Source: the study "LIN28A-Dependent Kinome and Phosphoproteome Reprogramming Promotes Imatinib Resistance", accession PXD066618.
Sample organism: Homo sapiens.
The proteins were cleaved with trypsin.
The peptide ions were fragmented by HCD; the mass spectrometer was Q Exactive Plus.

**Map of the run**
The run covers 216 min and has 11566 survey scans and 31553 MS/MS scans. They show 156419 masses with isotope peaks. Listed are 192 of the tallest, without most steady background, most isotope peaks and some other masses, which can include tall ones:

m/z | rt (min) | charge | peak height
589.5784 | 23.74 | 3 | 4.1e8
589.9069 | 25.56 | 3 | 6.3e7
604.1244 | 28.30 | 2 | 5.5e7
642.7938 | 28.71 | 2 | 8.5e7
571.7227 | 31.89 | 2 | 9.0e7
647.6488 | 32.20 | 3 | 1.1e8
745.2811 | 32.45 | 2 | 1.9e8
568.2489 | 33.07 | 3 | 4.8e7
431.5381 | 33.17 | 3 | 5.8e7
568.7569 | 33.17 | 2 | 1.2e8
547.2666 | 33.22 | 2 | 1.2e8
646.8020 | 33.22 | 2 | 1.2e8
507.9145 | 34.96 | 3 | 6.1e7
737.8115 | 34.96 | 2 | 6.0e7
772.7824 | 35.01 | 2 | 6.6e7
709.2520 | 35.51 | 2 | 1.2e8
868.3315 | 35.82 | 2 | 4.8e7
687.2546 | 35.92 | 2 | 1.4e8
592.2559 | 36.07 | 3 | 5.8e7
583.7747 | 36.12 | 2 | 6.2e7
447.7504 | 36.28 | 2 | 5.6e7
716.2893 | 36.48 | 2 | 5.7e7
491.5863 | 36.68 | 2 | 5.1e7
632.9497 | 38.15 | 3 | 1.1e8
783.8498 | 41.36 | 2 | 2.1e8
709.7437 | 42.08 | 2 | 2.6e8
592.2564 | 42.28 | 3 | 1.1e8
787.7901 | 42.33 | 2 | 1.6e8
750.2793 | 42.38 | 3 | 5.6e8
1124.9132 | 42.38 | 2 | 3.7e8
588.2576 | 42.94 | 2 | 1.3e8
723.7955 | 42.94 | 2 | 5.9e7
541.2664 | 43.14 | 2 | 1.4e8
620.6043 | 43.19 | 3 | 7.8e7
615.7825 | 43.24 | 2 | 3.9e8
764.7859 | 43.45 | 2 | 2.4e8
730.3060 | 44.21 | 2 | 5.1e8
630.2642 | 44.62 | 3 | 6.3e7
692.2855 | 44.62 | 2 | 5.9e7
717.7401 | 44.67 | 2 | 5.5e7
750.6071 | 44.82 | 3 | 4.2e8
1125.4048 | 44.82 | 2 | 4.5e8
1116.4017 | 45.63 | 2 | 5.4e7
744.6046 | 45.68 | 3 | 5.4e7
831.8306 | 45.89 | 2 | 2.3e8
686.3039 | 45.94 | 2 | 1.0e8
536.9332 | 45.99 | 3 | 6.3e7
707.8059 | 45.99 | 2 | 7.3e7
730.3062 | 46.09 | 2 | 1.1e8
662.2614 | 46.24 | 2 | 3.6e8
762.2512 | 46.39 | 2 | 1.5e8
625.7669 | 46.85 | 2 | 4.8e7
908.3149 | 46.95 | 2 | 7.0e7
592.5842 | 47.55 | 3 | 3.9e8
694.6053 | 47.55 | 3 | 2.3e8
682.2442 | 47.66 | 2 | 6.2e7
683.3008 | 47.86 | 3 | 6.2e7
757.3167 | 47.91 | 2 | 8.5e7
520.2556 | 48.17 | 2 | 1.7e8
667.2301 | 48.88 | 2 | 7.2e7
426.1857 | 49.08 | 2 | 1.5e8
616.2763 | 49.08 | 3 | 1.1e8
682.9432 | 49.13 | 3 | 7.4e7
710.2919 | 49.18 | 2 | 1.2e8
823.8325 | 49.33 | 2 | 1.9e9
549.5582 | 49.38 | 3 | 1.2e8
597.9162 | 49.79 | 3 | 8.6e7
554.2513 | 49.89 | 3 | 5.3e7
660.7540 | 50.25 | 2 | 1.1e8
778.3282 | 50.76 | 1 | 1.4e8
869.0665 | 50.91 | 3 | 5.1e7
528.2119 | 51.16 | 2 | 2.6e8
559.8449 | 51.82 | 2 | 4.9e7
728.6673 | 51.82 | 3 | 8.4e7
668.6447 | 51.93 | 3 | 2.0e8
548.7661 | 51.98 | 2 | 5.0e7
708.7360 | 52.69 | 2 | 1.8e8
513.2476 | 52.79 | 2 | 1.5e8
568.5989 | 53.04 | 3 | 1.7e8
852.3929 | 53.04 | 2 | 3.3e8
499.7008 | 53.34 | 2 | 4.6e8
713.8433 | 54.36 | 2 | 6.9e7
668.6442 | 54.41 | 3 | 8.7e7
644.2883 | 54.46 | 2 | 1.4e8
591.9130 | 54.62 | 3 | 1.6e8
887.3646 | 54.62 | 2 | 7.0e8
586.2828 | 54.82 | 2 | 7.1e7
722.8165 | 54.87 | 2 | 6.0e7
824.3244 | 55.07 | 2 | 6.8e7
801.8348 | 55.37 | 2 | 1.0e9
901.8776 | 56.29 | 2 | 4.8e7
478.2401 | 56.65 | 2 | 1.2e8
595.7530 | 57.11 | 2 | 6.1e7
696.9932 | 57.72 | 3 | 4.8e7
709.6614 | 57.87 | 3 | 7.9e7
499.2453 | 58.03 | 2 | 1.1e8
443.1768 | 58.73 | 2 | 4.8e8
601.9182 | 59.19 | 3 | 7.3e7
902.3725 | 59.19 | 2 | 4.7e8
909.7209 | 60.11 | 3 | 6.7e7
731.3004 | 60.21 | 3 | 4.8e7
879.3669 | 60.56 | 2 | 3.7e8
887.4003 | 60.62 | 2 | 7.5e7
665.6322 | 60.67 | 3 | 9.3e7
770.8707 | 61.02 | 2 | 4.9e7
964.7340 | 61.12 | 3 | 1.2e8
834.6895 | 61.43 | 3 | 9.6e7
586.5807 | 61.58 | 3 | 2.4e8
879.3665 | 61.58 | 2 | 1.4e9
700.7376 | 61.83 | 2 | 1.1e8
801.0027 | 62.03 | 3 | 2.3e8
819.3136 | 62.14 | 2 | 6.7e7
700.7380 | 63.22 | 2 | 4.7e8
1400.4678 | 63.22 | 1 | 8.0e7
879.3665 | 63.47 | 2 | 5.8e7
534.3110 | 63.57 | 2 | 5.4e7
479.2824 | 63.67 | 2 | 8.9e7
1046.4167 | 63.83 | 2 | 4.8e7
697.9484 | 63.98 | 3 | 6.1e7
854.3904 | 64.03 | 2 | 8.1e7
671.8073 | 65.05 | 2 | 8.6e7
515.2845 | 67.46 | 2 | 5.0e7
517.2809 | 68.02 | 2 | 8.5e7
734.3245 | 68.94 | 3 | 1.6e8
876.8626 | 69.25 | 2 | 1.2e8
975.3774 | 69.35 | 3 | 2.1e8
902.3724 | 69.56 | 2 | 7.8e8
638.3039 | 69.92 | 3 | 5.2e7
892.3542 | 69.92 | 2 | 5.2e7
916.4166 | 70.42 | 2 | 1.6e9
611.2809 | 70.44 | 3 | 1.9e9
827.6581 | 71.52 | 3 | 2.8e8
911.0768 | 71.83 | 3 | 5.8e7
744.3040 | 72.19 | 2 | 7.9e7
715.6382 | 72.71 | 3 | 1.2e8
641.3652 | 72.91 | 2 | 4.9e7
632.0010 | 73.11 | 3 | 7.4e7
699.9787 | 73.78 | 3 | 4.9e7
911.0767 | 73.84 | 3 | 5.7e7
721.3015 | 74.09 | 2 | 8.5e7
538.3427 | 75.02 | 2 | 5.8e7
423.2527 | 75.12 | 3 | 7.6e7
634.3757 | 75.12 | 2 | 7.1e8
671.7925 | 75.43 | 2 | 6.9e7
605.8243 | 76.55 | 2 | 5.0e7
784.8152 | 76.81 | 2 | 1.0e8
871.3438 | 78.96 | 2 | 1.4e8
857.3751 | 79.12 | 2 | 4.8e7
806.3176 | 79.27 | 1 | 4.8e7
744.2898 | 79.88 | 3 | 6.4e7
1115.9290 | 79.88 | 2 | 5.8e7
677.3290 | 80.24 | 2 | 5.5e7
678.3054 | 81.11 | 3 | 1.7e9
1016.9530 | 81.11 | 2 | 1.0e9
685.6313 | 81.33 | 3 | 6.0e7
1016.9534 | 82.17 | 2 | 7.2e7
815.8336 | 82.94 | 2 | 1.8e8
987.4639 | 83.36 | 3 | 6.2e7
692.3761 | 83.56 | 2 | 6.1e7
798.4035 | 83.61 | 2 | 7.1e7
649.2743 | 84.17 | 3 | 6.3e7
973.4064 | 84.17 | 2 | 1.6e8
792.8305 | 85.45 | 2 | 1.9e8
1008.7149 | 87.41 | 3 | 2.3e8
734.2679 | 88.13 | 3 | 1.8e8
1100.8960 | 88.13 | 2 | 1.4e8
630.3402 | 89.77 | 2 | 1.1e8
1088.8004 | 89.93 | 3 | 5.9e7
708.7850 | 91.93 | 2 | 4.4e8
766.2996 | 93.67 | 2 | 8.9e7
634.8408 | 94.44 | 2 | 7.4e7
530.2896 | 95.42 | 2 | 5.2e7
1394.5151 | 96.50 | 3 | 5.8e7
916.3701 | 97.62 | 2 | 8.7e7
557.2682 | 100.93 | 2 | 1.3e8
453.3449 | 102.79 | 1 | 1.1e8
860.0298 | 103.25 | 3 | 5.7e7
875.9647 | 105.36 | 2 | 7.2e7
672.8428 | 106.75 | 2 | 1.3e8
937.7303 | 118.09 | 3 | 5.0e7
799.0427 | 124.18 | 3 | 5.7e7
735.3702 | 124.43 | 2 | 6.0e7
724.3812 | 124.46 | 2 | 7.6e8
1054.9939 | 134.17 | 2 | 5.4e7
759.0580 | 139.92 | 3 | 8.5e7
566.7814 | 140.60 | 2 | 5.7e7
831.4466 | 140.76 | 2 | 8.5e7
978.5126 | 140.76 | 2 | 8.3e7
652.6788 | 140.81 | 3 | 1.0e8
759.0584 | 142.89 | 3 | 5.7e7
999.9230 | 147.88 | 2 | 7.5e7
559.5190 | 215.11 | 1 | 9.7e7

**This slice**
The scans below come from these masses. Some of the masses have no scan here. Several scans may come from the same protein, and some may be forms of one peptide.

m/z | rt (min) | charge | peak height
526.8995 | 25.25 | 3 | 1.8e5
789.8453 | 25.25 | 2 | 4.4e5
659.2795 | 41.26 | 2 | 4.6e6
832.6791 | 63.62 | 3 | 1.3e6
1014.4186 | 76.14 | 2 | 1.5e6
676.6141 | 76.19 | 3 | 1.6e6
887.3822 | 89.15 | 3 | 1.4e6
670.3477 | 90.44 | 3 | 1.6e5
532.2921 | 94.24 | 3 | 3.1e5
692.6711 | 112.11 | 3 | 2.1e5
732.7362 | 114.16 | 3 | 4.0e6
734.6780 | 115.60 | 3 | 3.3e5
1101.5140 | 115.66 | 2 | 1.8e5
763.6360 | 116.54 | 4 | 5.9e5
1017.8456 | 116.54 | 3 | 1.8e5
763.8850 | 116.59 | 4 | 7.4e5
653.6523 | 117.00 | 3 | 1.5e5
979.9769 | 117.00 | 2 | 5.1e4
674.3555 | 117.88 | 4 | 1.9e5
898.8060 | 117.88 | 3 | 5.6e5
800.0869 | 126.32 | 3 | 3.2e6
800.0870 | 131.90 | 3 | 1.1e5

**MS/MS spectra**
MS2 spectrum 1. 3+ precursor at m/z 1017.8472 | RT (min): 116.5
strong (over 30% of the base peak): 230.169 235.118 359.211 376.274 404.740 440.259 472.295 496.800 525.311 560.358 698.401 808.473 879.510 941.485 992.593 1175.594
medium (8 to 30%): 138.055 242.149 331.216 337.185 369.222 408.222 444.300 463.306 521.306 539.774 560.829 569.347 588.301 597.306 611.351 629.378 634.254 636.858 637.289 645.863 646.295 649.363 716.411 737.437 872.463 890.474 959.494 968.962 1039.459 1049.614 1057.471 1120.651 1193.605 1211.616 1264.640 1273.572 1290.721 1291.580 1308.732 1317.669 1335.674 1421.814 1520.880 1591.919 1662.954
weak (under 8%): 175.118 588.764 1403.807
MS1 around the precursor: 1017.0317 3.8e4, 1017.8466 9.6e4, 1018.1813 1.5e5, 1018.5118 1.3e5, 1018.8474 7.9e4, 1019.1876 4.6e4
Labelled peaks:
  376.27 y1 +K[TMT6plex]
  463.31 y2 +S
  560.36 y3 +P
  359.21 b1 +[TMT6plex]-E
  472.30 b2 +L
  569.35 b3 +P
  737.44 b5 +PA
  808.47 b6 +A
  879.51 b7 +A
  992.59 b8 +I
  1049.61 b9 +G
  1120.65 b10 +A
  1308.73 b12 +TS
  1421.81 b13 +L
  1520.88 b14 +V
  1591.92 b15 +A
  1662.95 b16 +A
  629.38 y4-98
  716.41 y5-98
  890.47 y7-98
  1057.47 y8-98
  1291.58 y10-98
  646.30 y10-98^2+
  1290.72 b12-18
  1403.81 b13-18
  331.22 a1
  444.30 a2
  235.12 internal PH
  242.15 internal AIG
  337.19 internal PPAA
  408.22 internal PPAAA
  521.31 internal PPAAAI
  230.17 cleaved tag
Potential peptides:
1) [TMT6plex]-ELPPAAAIGATSLVAAPHS[Phospho]SSSS[Phospho]PSK[TMT6plex]: 0.85
Protein: GTPase-activating protein and VPS9 domain-containing protein 1 (GAPVD1, Q14C86)

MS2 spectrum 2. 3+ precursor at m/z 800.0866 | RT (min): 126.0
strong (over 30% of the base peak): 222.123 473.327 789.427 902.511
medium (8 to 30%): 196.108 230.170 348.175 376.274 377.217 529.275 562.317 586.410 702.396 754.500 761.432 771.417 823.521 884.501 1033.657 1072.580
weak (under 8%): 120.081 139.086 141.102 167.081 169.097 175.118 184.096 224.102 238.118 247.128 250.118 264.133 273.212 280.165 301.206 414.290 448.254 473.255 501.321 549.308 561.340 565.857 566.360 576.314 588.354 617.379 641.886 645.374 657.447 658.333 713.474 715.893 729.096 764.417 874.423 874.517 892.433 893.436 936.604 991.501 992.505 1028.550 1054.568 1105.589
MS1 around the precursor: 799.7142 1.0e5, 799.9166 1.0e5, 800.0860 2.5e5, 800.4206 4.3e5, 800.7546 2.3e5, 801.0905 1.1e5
Labelled peaks:
  376.27 y1 +K[TMT6plex]
  473.33 y2 +P
  586.41 y3 +L
  657.45 y4 +A
  754.50 y5 +P
  301.21 b1 +[TMT6plex]-A
  414.29 b2 +L
  501.32 b3 +S
  588.35 b4 +S
  645.37 b5 +G
  702.40 b6 +G
  789.43 b7 +S
  902.51 b8 +I
  823.52 y6-98
  936.60 y7-98
  1033.66 y8-98
  565.86 y9-98^2+
  771.42 b7-18
  884.50 b8-18
  1072.58 b10-98
  273.21 a1
  617.38 a5
  761.43 a7
  874.52 a8
  141.10 internal PA-28
  169.10 internal PA
  230.17 cleaved tag
  566.36 y9-98^2+ isotope
Potential peptides:
1) [TMT6plex]-ALSSGGSITS[Phospho]PPLS[Phospho]PALPK[TMT6plex]: 0.90
2) [TMT6plex]-ALSSGGSIT[Phospho]SPPLS[Phospho]PALPK[TMT6plex]: 0.10
Positional isomers that this scan does not fully resolve.
Protein: GRB10-interacting GYF protein 2 (GIGYF2, Q6Y7W6)

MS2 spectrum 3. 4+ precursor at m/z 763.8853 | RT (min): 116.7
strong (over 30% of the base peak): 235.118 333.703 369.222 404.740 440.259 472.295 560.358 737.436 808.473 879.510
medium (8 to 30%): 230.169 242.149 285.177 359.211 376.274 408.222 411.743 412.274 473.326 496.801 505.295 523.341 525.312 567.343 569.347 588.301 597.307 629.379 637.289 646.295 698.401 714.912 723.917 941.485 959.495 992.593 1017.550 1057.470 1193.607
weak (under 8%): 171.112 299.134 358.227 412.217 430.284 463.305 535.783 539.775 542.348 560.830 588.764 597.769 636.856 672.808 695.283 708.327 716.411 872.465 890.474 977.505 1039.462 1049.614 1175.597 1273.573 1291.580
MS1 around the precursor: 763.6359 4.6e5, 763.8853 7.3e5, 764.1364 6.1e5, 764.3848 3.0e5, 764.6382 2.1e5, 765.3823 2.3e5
Labelled peaks:
  376.27 y1 +K[TMT6plex]
  463.31 y2 +S
  560.36 y3 +P
  695.28 y10^2+
  359.21 b1 +[TMT6plex]-E
  472.30 b2 +L
  569.35 b3 +P
  737.44 b5 +PA
  808.47 b6 +A
  879.51 b7 +A
  992.59 b8 +I
  1049.61 b9 +G
  542.35 y3-18
  629.38 y4-98
  716.41 y5-98
  890.47 y7-98
  1057.47 y8-98
  597.77 y9-98^2+
  1291.58 y10-98
  646.30 y10-98^2+
  171.11 internal IG
  235.12 internal PH
  242.15 internal AIG
  408.22 internal PPAAA
  230.17 cleaved tag
Potential peptides:
1) [TMT6plex]-ELPPAAAIGATSLVAAPHS[Phospho]SSSS[Phospho]PSK[TMT6plex] at M+1: 0.80
2) [TMT6plex]-ELPPAAAIGATSLVAAPHS[Phospho]SSS[Phospho]SPSK[TMT6plex] at M+1: 0.05
Positional isomers that this scan does not fully resolve.
Protein: GTPase-activating protein and VPS9 domain-containing protein 1 (GAPVD1, Q14C86)

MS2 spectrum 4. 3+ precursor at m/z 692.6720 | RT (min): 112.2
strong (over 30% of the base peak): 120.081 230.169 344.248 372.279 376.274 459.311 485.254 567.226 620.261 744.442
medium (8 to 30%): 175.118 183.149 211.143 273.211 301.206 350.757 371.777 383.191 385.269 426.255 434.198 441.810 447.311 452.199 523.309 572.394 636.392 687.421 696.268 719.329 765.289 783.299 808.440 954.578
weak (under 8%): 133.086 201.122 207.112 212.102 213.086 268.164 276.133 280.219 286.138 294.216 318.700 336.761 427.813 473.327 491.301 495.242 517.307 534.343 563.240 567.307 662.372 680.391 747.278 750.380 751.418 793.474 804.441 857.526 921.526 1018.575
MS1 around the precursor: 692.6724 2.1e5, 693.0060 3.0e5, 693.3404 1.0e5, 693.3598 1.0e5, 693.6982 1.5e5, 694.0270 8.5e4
Labelled peaks:
  376.27 y1 +K[TMT6plex]
  523.31 y2 +M[Oxidation]
  636.39 y3 +I
  318.70 y3^2+
  751.42 y4 +D
  808.44 y5 +G
  921.53 y6 +L
  1018.58 y7 +P
  301.21 b1 +[TMT6plex]-A
  452.20 b2 +C[Trioxidation]
  567.23 b3 +D
  696.27 b4 +E
  783.30 b5 +S
  459.31 y2-64
  572.39 y3-64
  687.42 y4-64
  744.44 y5-64
  857.53 y6-64
  954.58 y7-64
  765.29 b5-18
  273.21 a1
  268.16 internal PLG
  286.14 internal LGD
  383.19 internal PLGD
  120.08 immonium F
  230.17 cleaved tag
Potential peptides:
1) [TMT6plex]-AC[Trioxidation]DESFQPLGDIM[Oxidation]K[TMT6plex]: 0.90
Protein: GRB10-interacting GYF protein 2 (GIGYF2, Q6Y7W6)

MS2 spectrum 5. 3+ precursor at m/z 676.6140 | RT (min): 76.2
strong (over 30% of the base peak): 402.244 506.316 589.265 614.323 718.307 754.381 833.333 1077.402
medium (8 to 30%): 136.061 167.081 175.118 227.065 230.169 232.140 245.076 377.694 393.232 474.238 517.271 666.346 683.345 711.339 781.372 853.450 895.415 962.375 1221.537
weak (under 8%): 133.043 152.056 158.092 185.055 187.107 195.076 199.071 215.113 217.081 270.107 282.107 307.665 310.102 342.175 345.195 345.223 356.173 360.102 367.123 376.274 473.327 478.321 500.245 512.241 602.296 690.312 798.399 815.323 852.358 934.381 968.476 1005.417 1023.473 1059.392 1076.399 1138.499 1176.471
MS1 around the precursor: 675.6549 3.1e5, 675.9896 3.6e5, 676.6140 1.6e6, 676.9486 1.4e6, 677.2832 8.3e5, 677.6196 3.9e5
Labelled peaks:
  175.12 y1 +R
  232.14 y2 +G
  345.22 y3 +L
  402.24 y4 +G
  517.27 y5 +D
  614.32 y6 +P
  307.67 y6^2+
  852.36 y8 +AS[Phospho]
  345.20 b1 +[TMT6plex]-D
  474.24 b2 +E
  589.27 b3 +D
  718.31 b4 +E
  833.33 b5 +D
  962.38 b6 +E
  1077.40 b7 +D
  1176.47 b8 +V
  158.09 y1-17
  215.11 y2-17
  500.25 y5-17
  683.35 y7-98
  342.18 y7-98^2+
  754.38 y8-98
  377.69 y8-98^2+
  853.45 y9-98
  968.48 y10-98
  815.32 b5-18
  1059.39 b7-18
  690.31 a4
  934.38 a6
  217.08 internal ED-28
  227.07 internal ED-18
  245.08 internal ED
  270.11 internal PDG
  360.10 internal DED
  230.17 cleaved tag
Potential peptides:
1) [TMT6plex]-DEDEDEDVAS[Phospho]PDGLGR: 0.99
Protein: Zinc finger and BTB domain-containing protein 7A (ZBTB7A, O95365)

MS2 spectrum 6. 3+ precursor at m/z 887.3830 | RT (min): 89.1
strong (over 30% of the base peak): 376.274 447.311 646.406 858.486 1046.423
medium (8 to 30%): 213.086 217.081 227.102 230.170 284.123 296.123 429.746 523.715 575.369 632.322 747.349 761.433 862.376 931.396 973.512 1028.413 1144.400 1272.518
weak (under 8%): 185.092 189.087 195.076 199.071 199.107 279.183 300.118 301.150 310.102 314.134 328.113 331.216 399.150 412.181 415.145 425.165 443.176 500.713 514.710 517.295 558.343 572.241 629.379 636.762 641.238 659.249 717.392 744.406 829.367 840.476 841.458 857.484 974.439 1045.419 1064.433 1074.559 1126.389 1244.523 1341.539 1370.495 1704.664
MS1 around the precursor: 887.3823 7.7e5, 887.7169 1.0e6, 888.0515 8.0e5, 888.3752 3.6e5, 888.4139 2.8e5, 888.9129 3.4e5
Labelled peaks:
  376.27 y1 +K[TMT6plex]
  447.31 y2 +A
  575.37 y3 +Q
  646.41 y4 +A
  761.43 y5 +D
  858.49 y6 +P
  429.75 y6^2+
  973.51 y7 +D
  1074.56 y8 +T
  331.22 b1 +[TMT6plex]-T
  517.30 b2 +W
  632.32 b3 +D
  747.35 b4 +D
  862.38 b5 +D
  1144.40 b7 +S[Phospho]D
  1370.50 b9 +PE
  558.34 y3-17
  629.38 y4-17
  744.41 y5-17
  840.48 y6-18
  841.46 y6-17
  931.40 b6-98
  1046.42 b7-98
  1126.39 b7-18
  1272.52 b9-98
  1704.66 b13-98
  185.09 internal DP-28
  189.09 internal ES-28
  199.07 internal ES-18
  199.11 internal PE-28
  213.09 internal DP
  217.08 internal ES
  227.10 internal PE
  284.12 internal PDA
  296.12 internal PES-18
  314.13 internal PES
  328.11 internal DPD
  399.15 internal DPDA
  412.18 internal PDAQ
  443.18 internal PESE
  659.25 internal PESETD
  230.17 cleaved tag
Potential peptides:
1) [TMT6plex]-TWDDDS[Phospho]DPESETDPDAQAK[TMT6plex]: 0.99
Protein: F-box/WD repeat-containing protein 9 (FBXW9, Q5XUX1)

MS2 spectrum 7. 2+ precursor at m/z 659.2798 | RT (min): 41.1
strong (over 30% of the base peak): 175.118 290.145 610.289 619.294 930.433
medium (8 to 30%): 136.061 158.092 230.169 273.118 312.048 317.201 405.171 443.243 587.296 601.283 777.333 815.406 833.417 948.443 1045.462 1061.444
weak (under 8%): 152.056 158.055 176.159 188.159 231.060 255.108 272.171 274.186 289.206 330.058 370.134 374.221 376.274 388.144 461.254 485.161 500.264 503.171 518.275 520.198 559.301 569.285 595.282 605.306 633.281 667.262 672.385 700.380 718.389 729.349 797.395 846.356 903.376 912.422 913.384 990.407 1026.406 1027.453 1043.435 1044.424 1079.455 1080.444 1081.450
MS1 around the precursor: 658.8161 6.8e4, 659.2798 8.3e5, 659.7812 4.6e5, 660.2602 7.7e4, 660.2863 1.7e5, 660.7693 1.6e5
Labelled peaks:
  175.12 y1 +R
  290.15 y2 +D
  405.17 y3 +D
  520.20 y4 +D
  633.28 y5 +I
  777.33 y7 +GS
  317.20 b1 +[TMT6plex]-S
  374.22 b2 +G
  913.38 b7
  158.09 y1-17
  273.12 y2-17
  388.14 y3-17
  503.17 y4-17
  846.36 y8-98
  903.38 y9-98
  443.24 b3-98
  500.26 b4-98
  587.30 b5-98
  667.26 b5-18
  700.38 b6-98
  815.41 b7-98
  930.43 b8-98
  1045.46 b9-98
  289.21 a1
  610.29 p-98^2+
  231.06 internal DD
  230.17 cleaved tag
Potential peptides:
1) [TMT6plex]-SGS[Phospho]GSIDDDR: 0.70
2) [TMT6plex]-SGSGS[Phospho]IDDDR: 0.25
Positional isomers that this scan does not fully resolve.
Protein: GRB10-interacting GYF protein 2 (GIGYF2, Q6Y7W6)

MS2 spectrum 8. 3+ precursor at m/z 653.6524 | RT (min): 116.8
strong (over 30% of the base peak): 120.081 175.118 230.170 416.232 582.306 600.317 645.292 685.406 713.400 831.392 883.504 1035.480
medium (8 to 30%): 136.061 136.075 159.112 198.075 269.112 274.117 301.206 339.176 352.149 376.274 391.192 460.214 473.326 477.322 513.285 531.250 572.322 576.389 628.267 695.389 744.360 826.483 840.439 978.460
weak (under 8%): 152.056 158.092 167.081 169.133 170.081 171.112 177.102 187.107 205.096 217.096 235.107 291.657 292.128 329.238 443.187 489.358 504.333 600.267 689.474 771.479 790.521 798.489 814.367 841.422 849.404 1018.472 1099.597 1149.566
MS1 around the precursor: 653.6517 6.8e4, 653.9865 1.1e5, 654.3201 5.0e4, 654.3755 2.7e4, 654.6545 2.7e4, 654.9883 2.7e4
Labelled peaks:
  175.12 y1 +R
  391.19 y3 +SE
  301.21 b1 +[TMT6plex]-A
  416.23 b2 +D
  513.29 b3 +P
  600.32 b4 +S
  713.40 b5 +L
  826.48 b6 +L
  883.50 b7 +G
  158.09 y1-17
  460.21 y4-98
  531.25 y5-98
  645.29 y6-98
  744.36 y7-98
  831.39 y8-98
  978.46 y9-98
  1035.48 y10-98
  582.31 b4-18
  695.39 b5-18
  1099.60 b9-18
  572.32 a4
  685.41 a5
  798.49 a6
  159.11 internal SV-28
  171.11 internal LG
  177.10 internal GF-28
  187.11 internal SV
  205.10 internal GF
  217.10 internal FS-18
  235.11 internal FS
  274.12 internal GFS-18
  292.13 internal GFS
  120.08 immonium F
  230.17 cleaved tag
Potential peptides:
1) [TMT6plex]-ADPSLLGFSVNAS[Phospho]SER: 0.90
2) [TMT6plex]-ADPSLLGFSVNASS[Phospho]ER: 0.05
Positional isomers that this scan does not fully resolve.
Protein: GRB10-interacting GYF protein 2 (GIGYF2, Q6Y7W6)

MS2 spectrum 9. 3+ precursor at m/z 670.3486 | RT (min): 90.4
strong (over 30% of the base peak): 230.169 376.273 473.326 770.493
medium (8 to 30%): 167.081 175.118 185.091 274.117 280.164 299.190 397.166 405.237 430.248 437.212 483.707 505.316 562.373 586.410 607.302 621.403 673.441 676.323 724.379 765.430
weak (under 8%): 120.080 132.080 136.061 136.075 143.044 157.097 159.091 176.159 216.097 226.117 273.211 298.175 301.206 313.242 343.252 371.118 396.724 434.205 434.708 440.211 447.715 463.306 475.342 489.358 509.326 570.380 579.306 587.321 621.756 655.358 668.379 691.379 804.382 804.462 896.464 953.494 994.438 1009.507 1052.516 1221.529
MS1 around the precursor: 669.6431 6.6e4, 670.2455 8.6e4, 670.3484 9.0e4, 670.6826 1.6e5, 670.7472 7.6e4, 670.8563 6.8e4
Labelled peaks:
  376.27 y1 +K[TMT6plex]
  473.33 y2 +P
  586.41 y3 +L
  673.44 y4 +S
  770.49 y5 +P
  397.17 b1 +[TMT6plex]-S[Phospho]
  607.30 b3 +PL
  994.44 b7
  509.33 b3-98
  676.32 b4-18
  804.38 b5-18
  896.46 b7-98
  1221.53 b10-18
  579.31 a3
  280.16 internal PLS-18
  298.18 internal PLS
  230.17 cleaved tag
Potential peptides:
1) [TMT6plex]-S[Phospho]PLSQGDSSAPSLPK[TMT6plex]: 0.99
Protein: CREB-binding protein (CREBBP, Q92793)

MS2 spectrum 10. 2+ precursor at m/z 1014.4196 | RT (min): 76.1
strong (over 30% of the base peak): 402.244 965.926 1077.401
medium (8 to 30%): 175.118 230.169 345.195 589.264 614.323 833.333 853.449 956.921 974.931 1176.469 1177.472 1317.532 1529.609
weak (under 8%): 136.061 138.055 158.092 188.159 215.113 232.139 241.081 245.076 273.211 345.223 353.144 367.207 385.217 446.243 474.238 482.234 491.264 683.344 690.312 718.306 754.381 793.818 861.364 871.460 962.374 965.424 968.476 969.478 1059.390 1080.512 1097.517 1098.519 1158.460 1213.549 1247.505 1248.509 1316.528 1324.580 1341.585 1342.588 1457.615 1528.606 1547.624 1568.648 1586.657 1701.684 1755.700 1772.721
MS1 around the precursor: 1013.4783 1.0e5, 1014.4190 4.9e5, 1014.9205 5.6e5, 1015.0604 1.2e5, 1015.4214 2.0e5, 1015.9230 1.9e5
Same neutral mass as scan 5, at another charge and at about the same time. Recurring here: that scan's b6, b7, b8, y1, y2, y3, y4 and y6.
Labelled peaks:
  175.12 y1 +R
  232.14 y2 +G
  345.22 y3 +L
  402.24 y4 +G
  614.32 y6 +PD
  345.20 b1 +[TMT6plex]-D
  474.24 b2 +E
  589.26 b3 +D
  718.31 b4 +E
  833.33 b5 +D
  962.37 b6 +E
  1077.40 b7 +D
  1176.47 b8 +V
  1247.51 b9 +A
  158.09 y1-17
  215.11 y2-17
  385.22 y4-17
  683.34 y7-98
  754.38 y8-98
  853.45 y9-98
  968.48 y10-98
  1097.52 y11-98
  1177.47 y11-18
  1341.59 y13-98
  1059.39 b7-18
  1158.46 b8-18
  1316.53 b10-98
  1528.61 b12-98
  446.24 a2
  690.31 a4
  965.42 p-98^2+
  245.08 internal ED
  230.17 cleaved tag
  1248.51 b9 isotope
  1317.53 b10-98 isotope
Potential peptides:
1) [TMT6plex]-DEDEDEDVAS[Phospho]PDGLGR: 0.99
Protein: Zinc finger and BTB domain-containing protein 7A (ZBTB7A, O95365)

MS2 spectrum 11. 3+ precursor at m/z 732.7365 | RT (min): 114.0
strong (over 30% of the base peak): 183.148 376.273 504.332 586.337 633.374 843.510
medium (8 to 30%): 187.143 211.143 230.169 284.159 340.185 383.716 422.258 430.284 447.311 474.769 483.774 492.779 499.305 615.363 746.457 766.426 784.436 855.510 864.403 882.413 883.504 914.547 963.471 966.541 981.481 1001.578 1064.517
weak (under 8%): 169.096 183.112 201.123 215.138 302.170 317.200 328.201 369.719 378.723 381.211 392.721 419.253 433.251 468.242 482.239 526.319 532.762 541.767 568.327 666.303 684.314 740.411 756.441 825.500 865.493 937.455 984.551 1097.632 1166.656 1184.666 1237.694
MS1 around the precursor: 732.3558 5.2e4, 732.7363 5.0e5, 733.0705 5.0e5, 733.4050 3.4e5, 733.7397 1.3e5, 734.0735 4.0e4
Labelled peaks:
  376.27 y1 +K[TMT6plex]
  447.31 y2 +A
  504.33 y3 +G
  633.37 y4 +E
  746.46 y5 +L
  843.51 y6 +P
  422.26 y6^2+
  914.55 y7 +A
  1001.58 y8 +S
  317.20 b1 +[TMT6plex]-S
  430.28 b2 +L
  684.31 b4 +S[Phospho]S
  882.41 b6 +PT
  981.48 b7 +V
  615.36 y4-18
  825.50 y6-18
  492.78 y8-17^2+
  499.31 b3-98
  586.34 b4-98
  666.30 b4-18
  784.44 b6-98
  864.40 b6-18
  883.50 b7-98
  963.47 b7-18
  984.55 b8-98
  1064.52 b8-18
  1097.63 b9-98
  1184.67 b10-98
  169.10 internal AP
  183.11 internal TV-18
  183.15 internal PL-28
  187.14 internal TL-28
  201.12 internal TV
  211.14 internal PL
  215.14 internal TL
  284.16 internal TVT-18
  302.17 internal TVT
  340.19 internal PLE
  468.24 internal PLEGA
  230.17 cleaved tag
Potential peptides:
1) [TMT6plex]-SLS[Phospho]SPTVTLSAPLEGAK[TMT6plex]: 0.65
2) [TMT6plex]-SLSS[Phospho]PTVTLSAPLEGAK[TMT6plex]: 0.35
Positional isomers that this scan does not fully resolve.
Protein: E3 ubiquitin-protein ligase NEDD4-like (NEDD4L, Q96PU5)

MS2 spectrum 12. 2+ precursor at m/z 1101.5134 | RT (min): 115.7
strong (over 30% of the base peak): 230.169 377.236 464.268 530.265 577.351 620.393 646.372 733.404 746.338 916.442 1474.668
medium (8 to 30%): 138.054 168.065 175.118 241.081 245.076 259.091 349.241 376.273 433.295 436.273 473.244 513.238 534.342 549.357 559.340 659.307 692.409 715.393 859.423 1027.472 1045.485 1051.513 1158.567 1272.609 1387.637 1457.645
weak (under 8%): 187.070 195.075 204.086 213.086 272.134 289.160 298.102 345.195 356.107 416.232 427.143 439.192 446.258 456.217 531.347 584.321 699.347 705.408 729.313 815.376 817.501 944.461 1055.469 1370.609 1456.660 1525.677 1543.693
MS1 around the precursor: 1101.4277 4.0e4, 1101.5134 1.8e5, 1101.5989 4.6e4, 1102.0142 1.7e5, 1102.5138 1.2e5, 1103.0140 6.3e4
Labelled peaks:
  175.12 y1 +R
  289.16 y2 +N
  473.24 y4 +PS
  530.27 y5 +G
  659.31 y6 +E
  746.34 y7 +S
  859.42 y8 +I
  916.44 y9 +G
  1045.49 y10 +E
  1158.57 y11 +L
  1272.61 y12 +N
  1387.64 y13 +D
  1474.67 y14 +S
  377.24 b1 +[TMT6plex]-F
  464.27 b2 +S
  577.35 b3 +L
  815.38 b5 +C[Trioxidation]S
  1543.69 b12
  272.13 y2-17
  456.22 y4-17
  513.24 y5-17
  729.31 y7-17
  1027.47 y10-18
  1370.61 y13-17
  1457.65 y14-17
  446.26 b2-18
  559.34 b3-18
  349.24 a1
  436.27 a2
  549.36 a3
  187.07 internal EG
  230.17 cleaved tag
Potential peptides:
1) [TMT6plex]-FSLC[Trioxidation]SDNLEGISEGPSNR: 0.90
Protein: GTPase-activating protein and VPS9 domain-containing protein 1 (GAPVD1, Q14C86)

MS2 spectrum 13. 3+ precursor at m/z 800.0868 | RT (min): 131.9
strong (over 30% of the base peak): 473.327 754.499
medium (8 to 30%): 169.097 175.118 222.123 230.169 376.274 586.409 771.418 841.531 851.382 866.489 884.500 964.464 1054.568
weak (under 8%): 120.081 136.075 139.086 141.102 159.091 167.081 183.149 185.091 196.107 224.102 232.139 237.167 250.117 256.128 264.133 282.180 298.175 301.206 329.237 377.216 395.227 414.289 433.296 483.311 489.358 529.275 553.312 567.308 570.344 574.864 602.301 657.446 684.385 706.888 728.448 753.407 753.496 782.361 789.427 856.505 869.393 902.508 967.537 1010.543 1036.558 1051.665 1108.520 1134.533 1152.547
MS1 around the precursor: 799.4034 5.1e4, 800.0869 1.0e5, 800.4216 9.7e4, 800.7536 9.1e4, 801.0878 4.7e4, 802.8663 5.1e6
Same precursor as scan 2, but 6 min later. A modification may sit on another residue here, which would move the fragments between the two sites. Shared peaks include that scan's b1, b2, y1, y2, y3, y4 and y5.
Labelled peaks:
  376.27 y1 +K[TMT6plex]
  473.33 y2 +P
  237.17 y2^2+
  586.41 y3 +L
  657.45 y4 +A
  754.50 y5 +P
  841.53 y6 +S
  1051.67 y8 +PL
  574.86 y9^2+ +P
  301.21 b1 +[TMT6plex]-A
  414.29 b2 +L
  782.36 b6
  869.39 b7 +S
  483.31 b3-98
  570.34 b4-98
  684.39 b6-98
  771.42 b7-98
  851.38 b7-18
  884.50 b8-98
  964.46 b8-18
  1152.55 b10-98
  141.10 internal PA-28
  167.08 internal SP-18
  169.10 internal PA
  185.09 internal SP
  256.13 internal SPA
  282.18 internal PAL
  298.18 internal PLS
  395.23 internal PPLS
  230.17 cleaved tag
Potential peptides:
1) [TMT6plex]-ALS[Phospho]SGGSITS[Phospho]PPLSPALPK[TMT6plex]: 0.70
2) [TMT6plex]-ALSS[Phospho]GGSITS[Phospho]PPLSPALPK[TMT6plex]: 0.20
3) [TMT6plex]-ALS[Phospho]SGGSIT[Phospho]SPPLSPALPK[TMT6plex]: 0.05
Positional isomers that this scan does not fully resolve.
Protein: GRB10-interacting GYF protein 2 (GIGYF2, Q6Y7W6)

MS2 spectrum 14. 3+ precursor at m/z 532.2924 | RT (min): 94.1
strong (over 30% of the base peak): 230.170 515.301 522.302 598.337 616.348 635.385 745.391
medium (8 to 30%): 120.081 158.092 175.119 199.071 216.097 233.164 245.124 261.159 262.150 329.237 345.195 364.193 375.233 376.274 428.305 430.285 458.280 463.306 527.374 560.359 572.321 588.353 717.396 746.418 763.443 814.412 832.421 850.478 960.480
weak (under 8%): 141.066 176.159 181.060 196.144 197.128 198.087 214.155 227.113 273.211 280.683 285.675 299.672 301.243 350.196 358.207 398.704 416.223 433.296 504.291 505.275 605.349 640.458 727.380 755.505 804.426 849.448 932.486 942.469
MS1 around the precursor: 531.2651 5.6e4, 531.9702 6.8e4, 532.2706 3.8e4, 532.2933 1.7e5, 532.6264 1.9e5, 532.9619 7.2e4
Labelled peaks:
  175.12 y1 +R
  262.15 y2 +S
  375.23 y3 +I
  522.30 y4 +F
  635.39 y5 +I
  763.44 y6 +Q
  850.48 y7 +S
  345.20 b1 +[TMT6plex]-D
  458.28 b2 +L
  515.30 b3 +G
  616.35 b4 +T
  745.39 b5 +E
  832.42 b6 +S
  960.48 b7 +Q
  158.09 y1-17
  245.12 y2-17
  358.21 y3-17
  504.29 y4-18
  505.28 y4-17
  746.42 y6-17
  598.34 b4-18
  727.38 b5-18
  814.41 b6-18
  942.47 b7-18
  430.29 a2
  588.35 a4
  717.40 a5
  804.43 a6
  932.49 a7
  198.09 internal SQ-18
  216.10 internal SQ
  233.16 internal IF-28
  261.16 internal IF
  120.08 immonium F
  230.17 cleaved tag
Potential peptides:
1) [TMT6plex]-DLGTESQIFISR: 0.99
Protein: Rab GDP dissociation inhibitor beta (GDI2, P50395)

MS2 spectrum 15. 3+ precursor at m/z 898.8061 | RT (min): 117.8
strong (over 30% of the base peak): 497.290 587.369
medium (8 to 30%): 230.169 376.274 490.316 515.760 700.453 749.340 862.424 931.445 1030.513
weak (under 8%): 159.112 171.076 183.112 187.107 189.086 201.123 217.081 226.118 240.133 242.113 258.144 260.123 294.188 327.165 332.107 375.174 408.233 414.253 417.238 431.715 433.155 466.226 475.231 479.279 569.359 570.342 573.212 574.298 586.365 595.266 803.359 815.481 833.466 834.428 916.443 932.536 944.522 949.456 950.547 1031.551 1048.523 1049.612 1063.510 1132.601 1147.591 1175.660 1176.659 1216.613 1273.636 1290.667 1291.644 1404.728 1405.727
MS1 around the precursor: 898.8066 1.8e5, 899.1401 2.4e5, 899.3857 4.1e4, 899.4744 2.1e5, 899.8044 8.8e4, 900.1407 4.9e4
Labelled peaks:
  376.27 y1 +K[TMT6plex]
  490.32 y2 +N
  587.37 y3 +P
  294.19 y3^2+
  700.45 y4 +I
  815.48 y5 +D
  944.52 y6 +E
  1031.55 y7 +S
  1132.60 y8 +T
  1290.67 y10 +SA
  414.25 b2 +[TMT6plex]-PS
  595.27 b3 +T[Phospho]
  749.34 b5 +PG
  862.42 b6 +L
  949.46 b7 +S
  1048.52 b8 +V
  1147.59 b9 +V
  1291.64 b11 +SG
  1404.73 b12 +I
  569.36 y3-18
  570.34 y3-17
  497.29 b3-98
  931.45 b7-18
  950.55 b8-98
  1030.51 b8-18
  1049.61 b9-98
  1216.61 b10-18
  1273.64 b11-18
  834.43 a6
  159.11 internal SV-28
  171.08 internal TS-18
  183.11 internal LS-18
  187.11 internal SV
  189.09 internal TS
  201.12 internal LS
  217.08 internal SE
  240.13 internal GLS-18
  242.11 internal SAT-18
  258.14 internal GLS
  260.12 internal SAT
  332.11 internal SED
  433.16 internal TSED
  230.17 cleaved tag
  1405.73 b12 isotope
Potential peptides:
1) [TMT6plex]-PST[Phospho]PGLSVVSGISATSEDIPNK[TMT6plex]: 0.95
Protein: GTPase-activating protein and VPS9 domain-containing protein 1 (GAPVD1, Q14C86)

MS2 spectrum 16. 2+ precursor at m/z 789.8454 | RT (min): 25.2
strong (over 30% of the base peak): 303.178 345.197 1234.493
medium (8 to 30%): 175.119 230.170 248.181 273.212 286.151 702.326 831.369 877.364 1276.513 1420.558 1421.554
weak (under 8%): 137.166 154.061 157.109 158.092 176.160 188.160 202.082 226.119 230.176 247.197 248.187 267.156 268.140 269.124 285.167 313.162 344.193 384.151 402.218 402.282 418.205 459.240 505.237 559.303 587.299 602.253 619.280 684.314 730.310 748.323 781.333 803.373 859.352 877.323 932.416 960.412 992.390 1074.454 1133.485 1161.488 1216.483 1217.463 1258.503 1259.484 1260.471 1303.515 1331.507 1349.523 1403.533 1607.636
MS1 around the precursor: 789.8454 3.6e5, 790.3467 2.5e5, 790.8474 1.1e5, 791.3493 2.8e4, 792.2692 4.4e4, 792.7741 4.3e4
Labelled peaks:
  175.12 y1 +R
  303.18 y2 +Q
  418.21 y3 +D
  505.24 y4 +S
  619.28 y5 +N
  748.32 y6 +E
  877.36 y7 +E
  992.39 y8 +D
  1234.49 y11 +GGQ
  345.20 b1 +[TMT6plex]-N[Deamidated]
  402.22 b2 +G
  459.24 b3 +G
  587.30 b4 +Q
  702.33 b5 +D
  831.37 b6 +E
  960.41 b7 +E
  1074.45 b8 +N
  1161.49 b9 +S
  1276.51 b10 +D
  157.11 y1-18
  158.09 y1-17
  285.17 y2-18
  286.15 y2-17
  602.25 y5-17
  730.31 y6-18
  859.35 y7-18
  1216.48 y11-18
  1217.46 y11-17
  684.31 b5-18
  1258.50 b10-18
  1259.48 b10-17
  559.30 a4
  803.37 a6
  932.42 a7
  1133.49 a9
  781.33 p-17^2+
  202.08 internal NS
  230.17 cleaved tag
Potential peptides:
1) [TMT6plex]-N[Deamidated]GGQDEENSDQR: 0.99
Protein: E3 ubiquitin-protein ligase NEDD4-like (NEDD4L, Q96PU5)

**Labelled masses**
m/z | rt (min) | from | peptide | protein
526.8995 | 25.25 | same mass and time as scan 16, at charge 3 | [TMT6plex]-N[Deamidated]GGQDEENSDQR | NEDD4L
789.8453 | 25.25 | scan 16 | [TMT6plex]-N[Deamidated]GGQDEENSDQR | NEDD4L
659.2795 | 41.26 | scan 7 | [TMT6plex]-SGS[Phospho]GSIDDDR (site uncertain) | GIGYF2
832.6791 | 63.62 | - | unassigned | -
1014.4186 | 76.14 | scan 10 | [TMT6plex]-DEDEDEDVAS[Phospho]PDGLGR | ZBTB7A
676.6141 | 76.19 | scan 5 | [TMT6plex]-DEDEDEDVAS[Phospho]PDGLGR | ZBTB7A
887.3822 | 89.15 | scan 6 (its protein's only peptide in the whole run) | [TMT6plex]-TWDDDS[Phospho]DPESETDPDAQAK[TMT6plex] | FBXW9 (rests on one peptide)
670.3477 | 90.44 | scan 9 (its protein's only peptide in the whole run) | [TMT6plex]-S[Phospho]PLSQGDSSAPSLPK[TMT6plex] | CREBBP (rests on one peptide)
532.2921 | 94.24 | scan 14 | [TMT6plex]-DLGTESQIFISR | GDI2
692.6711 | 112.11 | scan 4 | [TMT6plex]-AC[Trioxidation]DESFQPLGDIM[Oxidation]K[TMT6plex] | GIGYF2
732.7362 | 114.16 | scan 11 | [TMT6plex]-SLS[Phospho]SPTVTLSAPLEGAK[TMT6plex] (site uncertain) | NEDD4L
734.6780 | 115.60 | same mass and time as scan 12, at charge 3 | [TMT6plex]-FSLC[Trioxidation]SDNLEGISEGPSNR | GAPVD1
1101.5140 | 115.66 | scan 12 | [TMT6plex]-FSLC[Trioxidation]SDNLEGISEGPSNR | GAPVD1
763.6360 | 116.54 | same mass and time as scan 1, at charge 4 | [TMT6plex]-ELPPAAAIGATSLVAAPHS[Phospho]SSSS[Phospho]PSK[TMT6plex] | GAPVD1
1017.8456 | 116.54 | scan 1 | [TMT6plex]-ELPPAAAIGATSLVAAPHS[Phospho]SSSS[Phospho]PSK[TMT6plex] | GAPVD1
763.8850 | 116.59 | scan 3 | [TMT6plex]-ELPPAAAIGATSLVAAPHS[Phospho]SSSS[Phospho]PSK[TMT6plex] at M+1 (site uncertain) | GAPVD1
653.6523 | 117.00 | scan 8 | [TMT6plex]-ADPSLLGFSVNAS[Phospho]SER (site uncertain) | GIGYF2
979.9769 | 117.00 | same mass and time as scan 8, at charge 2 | [TMT6plex]-ADPSLLGFSVNAS[Phospho]SER (site uncertain) | GIGYF2
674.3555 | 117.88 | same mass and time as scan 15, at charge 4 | [TMT6plex]-PST[Phospho]PGLSVVSGISATSEDIPNK[TMT6plex] | GAPVD1
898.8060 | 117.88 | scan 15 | [TMT6plex]-PST[Phospho]PGLSVVSGISATSEDIPNK[TMT6plex] | GAPVD1
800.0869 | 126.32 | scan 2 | [TMT6plex]-ALSSGGSITS[Phospho]PPLS[Phospho]PALPK[TMT6plex] (site uncertain) | GIGYF2
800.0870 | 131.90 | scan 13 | [TMT6plex]-ALS[Phospho]SGGSITS[Phospho]PPLSPALPK[TMT6plex] (site uncertain) | GIGYF2

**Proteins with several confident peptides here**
- Scans 1, 3, 12 and 15: 3 peptides of GTPase-activating protein and VPS9 domain-containing protein 1 (GAPVD1, Q14C86). These scans cover residues 565-582, 760-781 and 928-953 of its 1478 residues.
- Scans 2, 4, 7, 8 and 13: 4 peptides of GRB10-interacting GYF protein 2 (GIGYF2, Q6Y7W6). These scans cover residues 17-35, 273-282, 572-585 and 1272-1287 of its 1299 residues.
- Scans 11 and 16: 2 peptides of E3 ubiquitin-protein ligase NEDD4-like (NEDD4L, Q96PU5). These scans cover residues 156-167 and 446-462 of its 975 residues.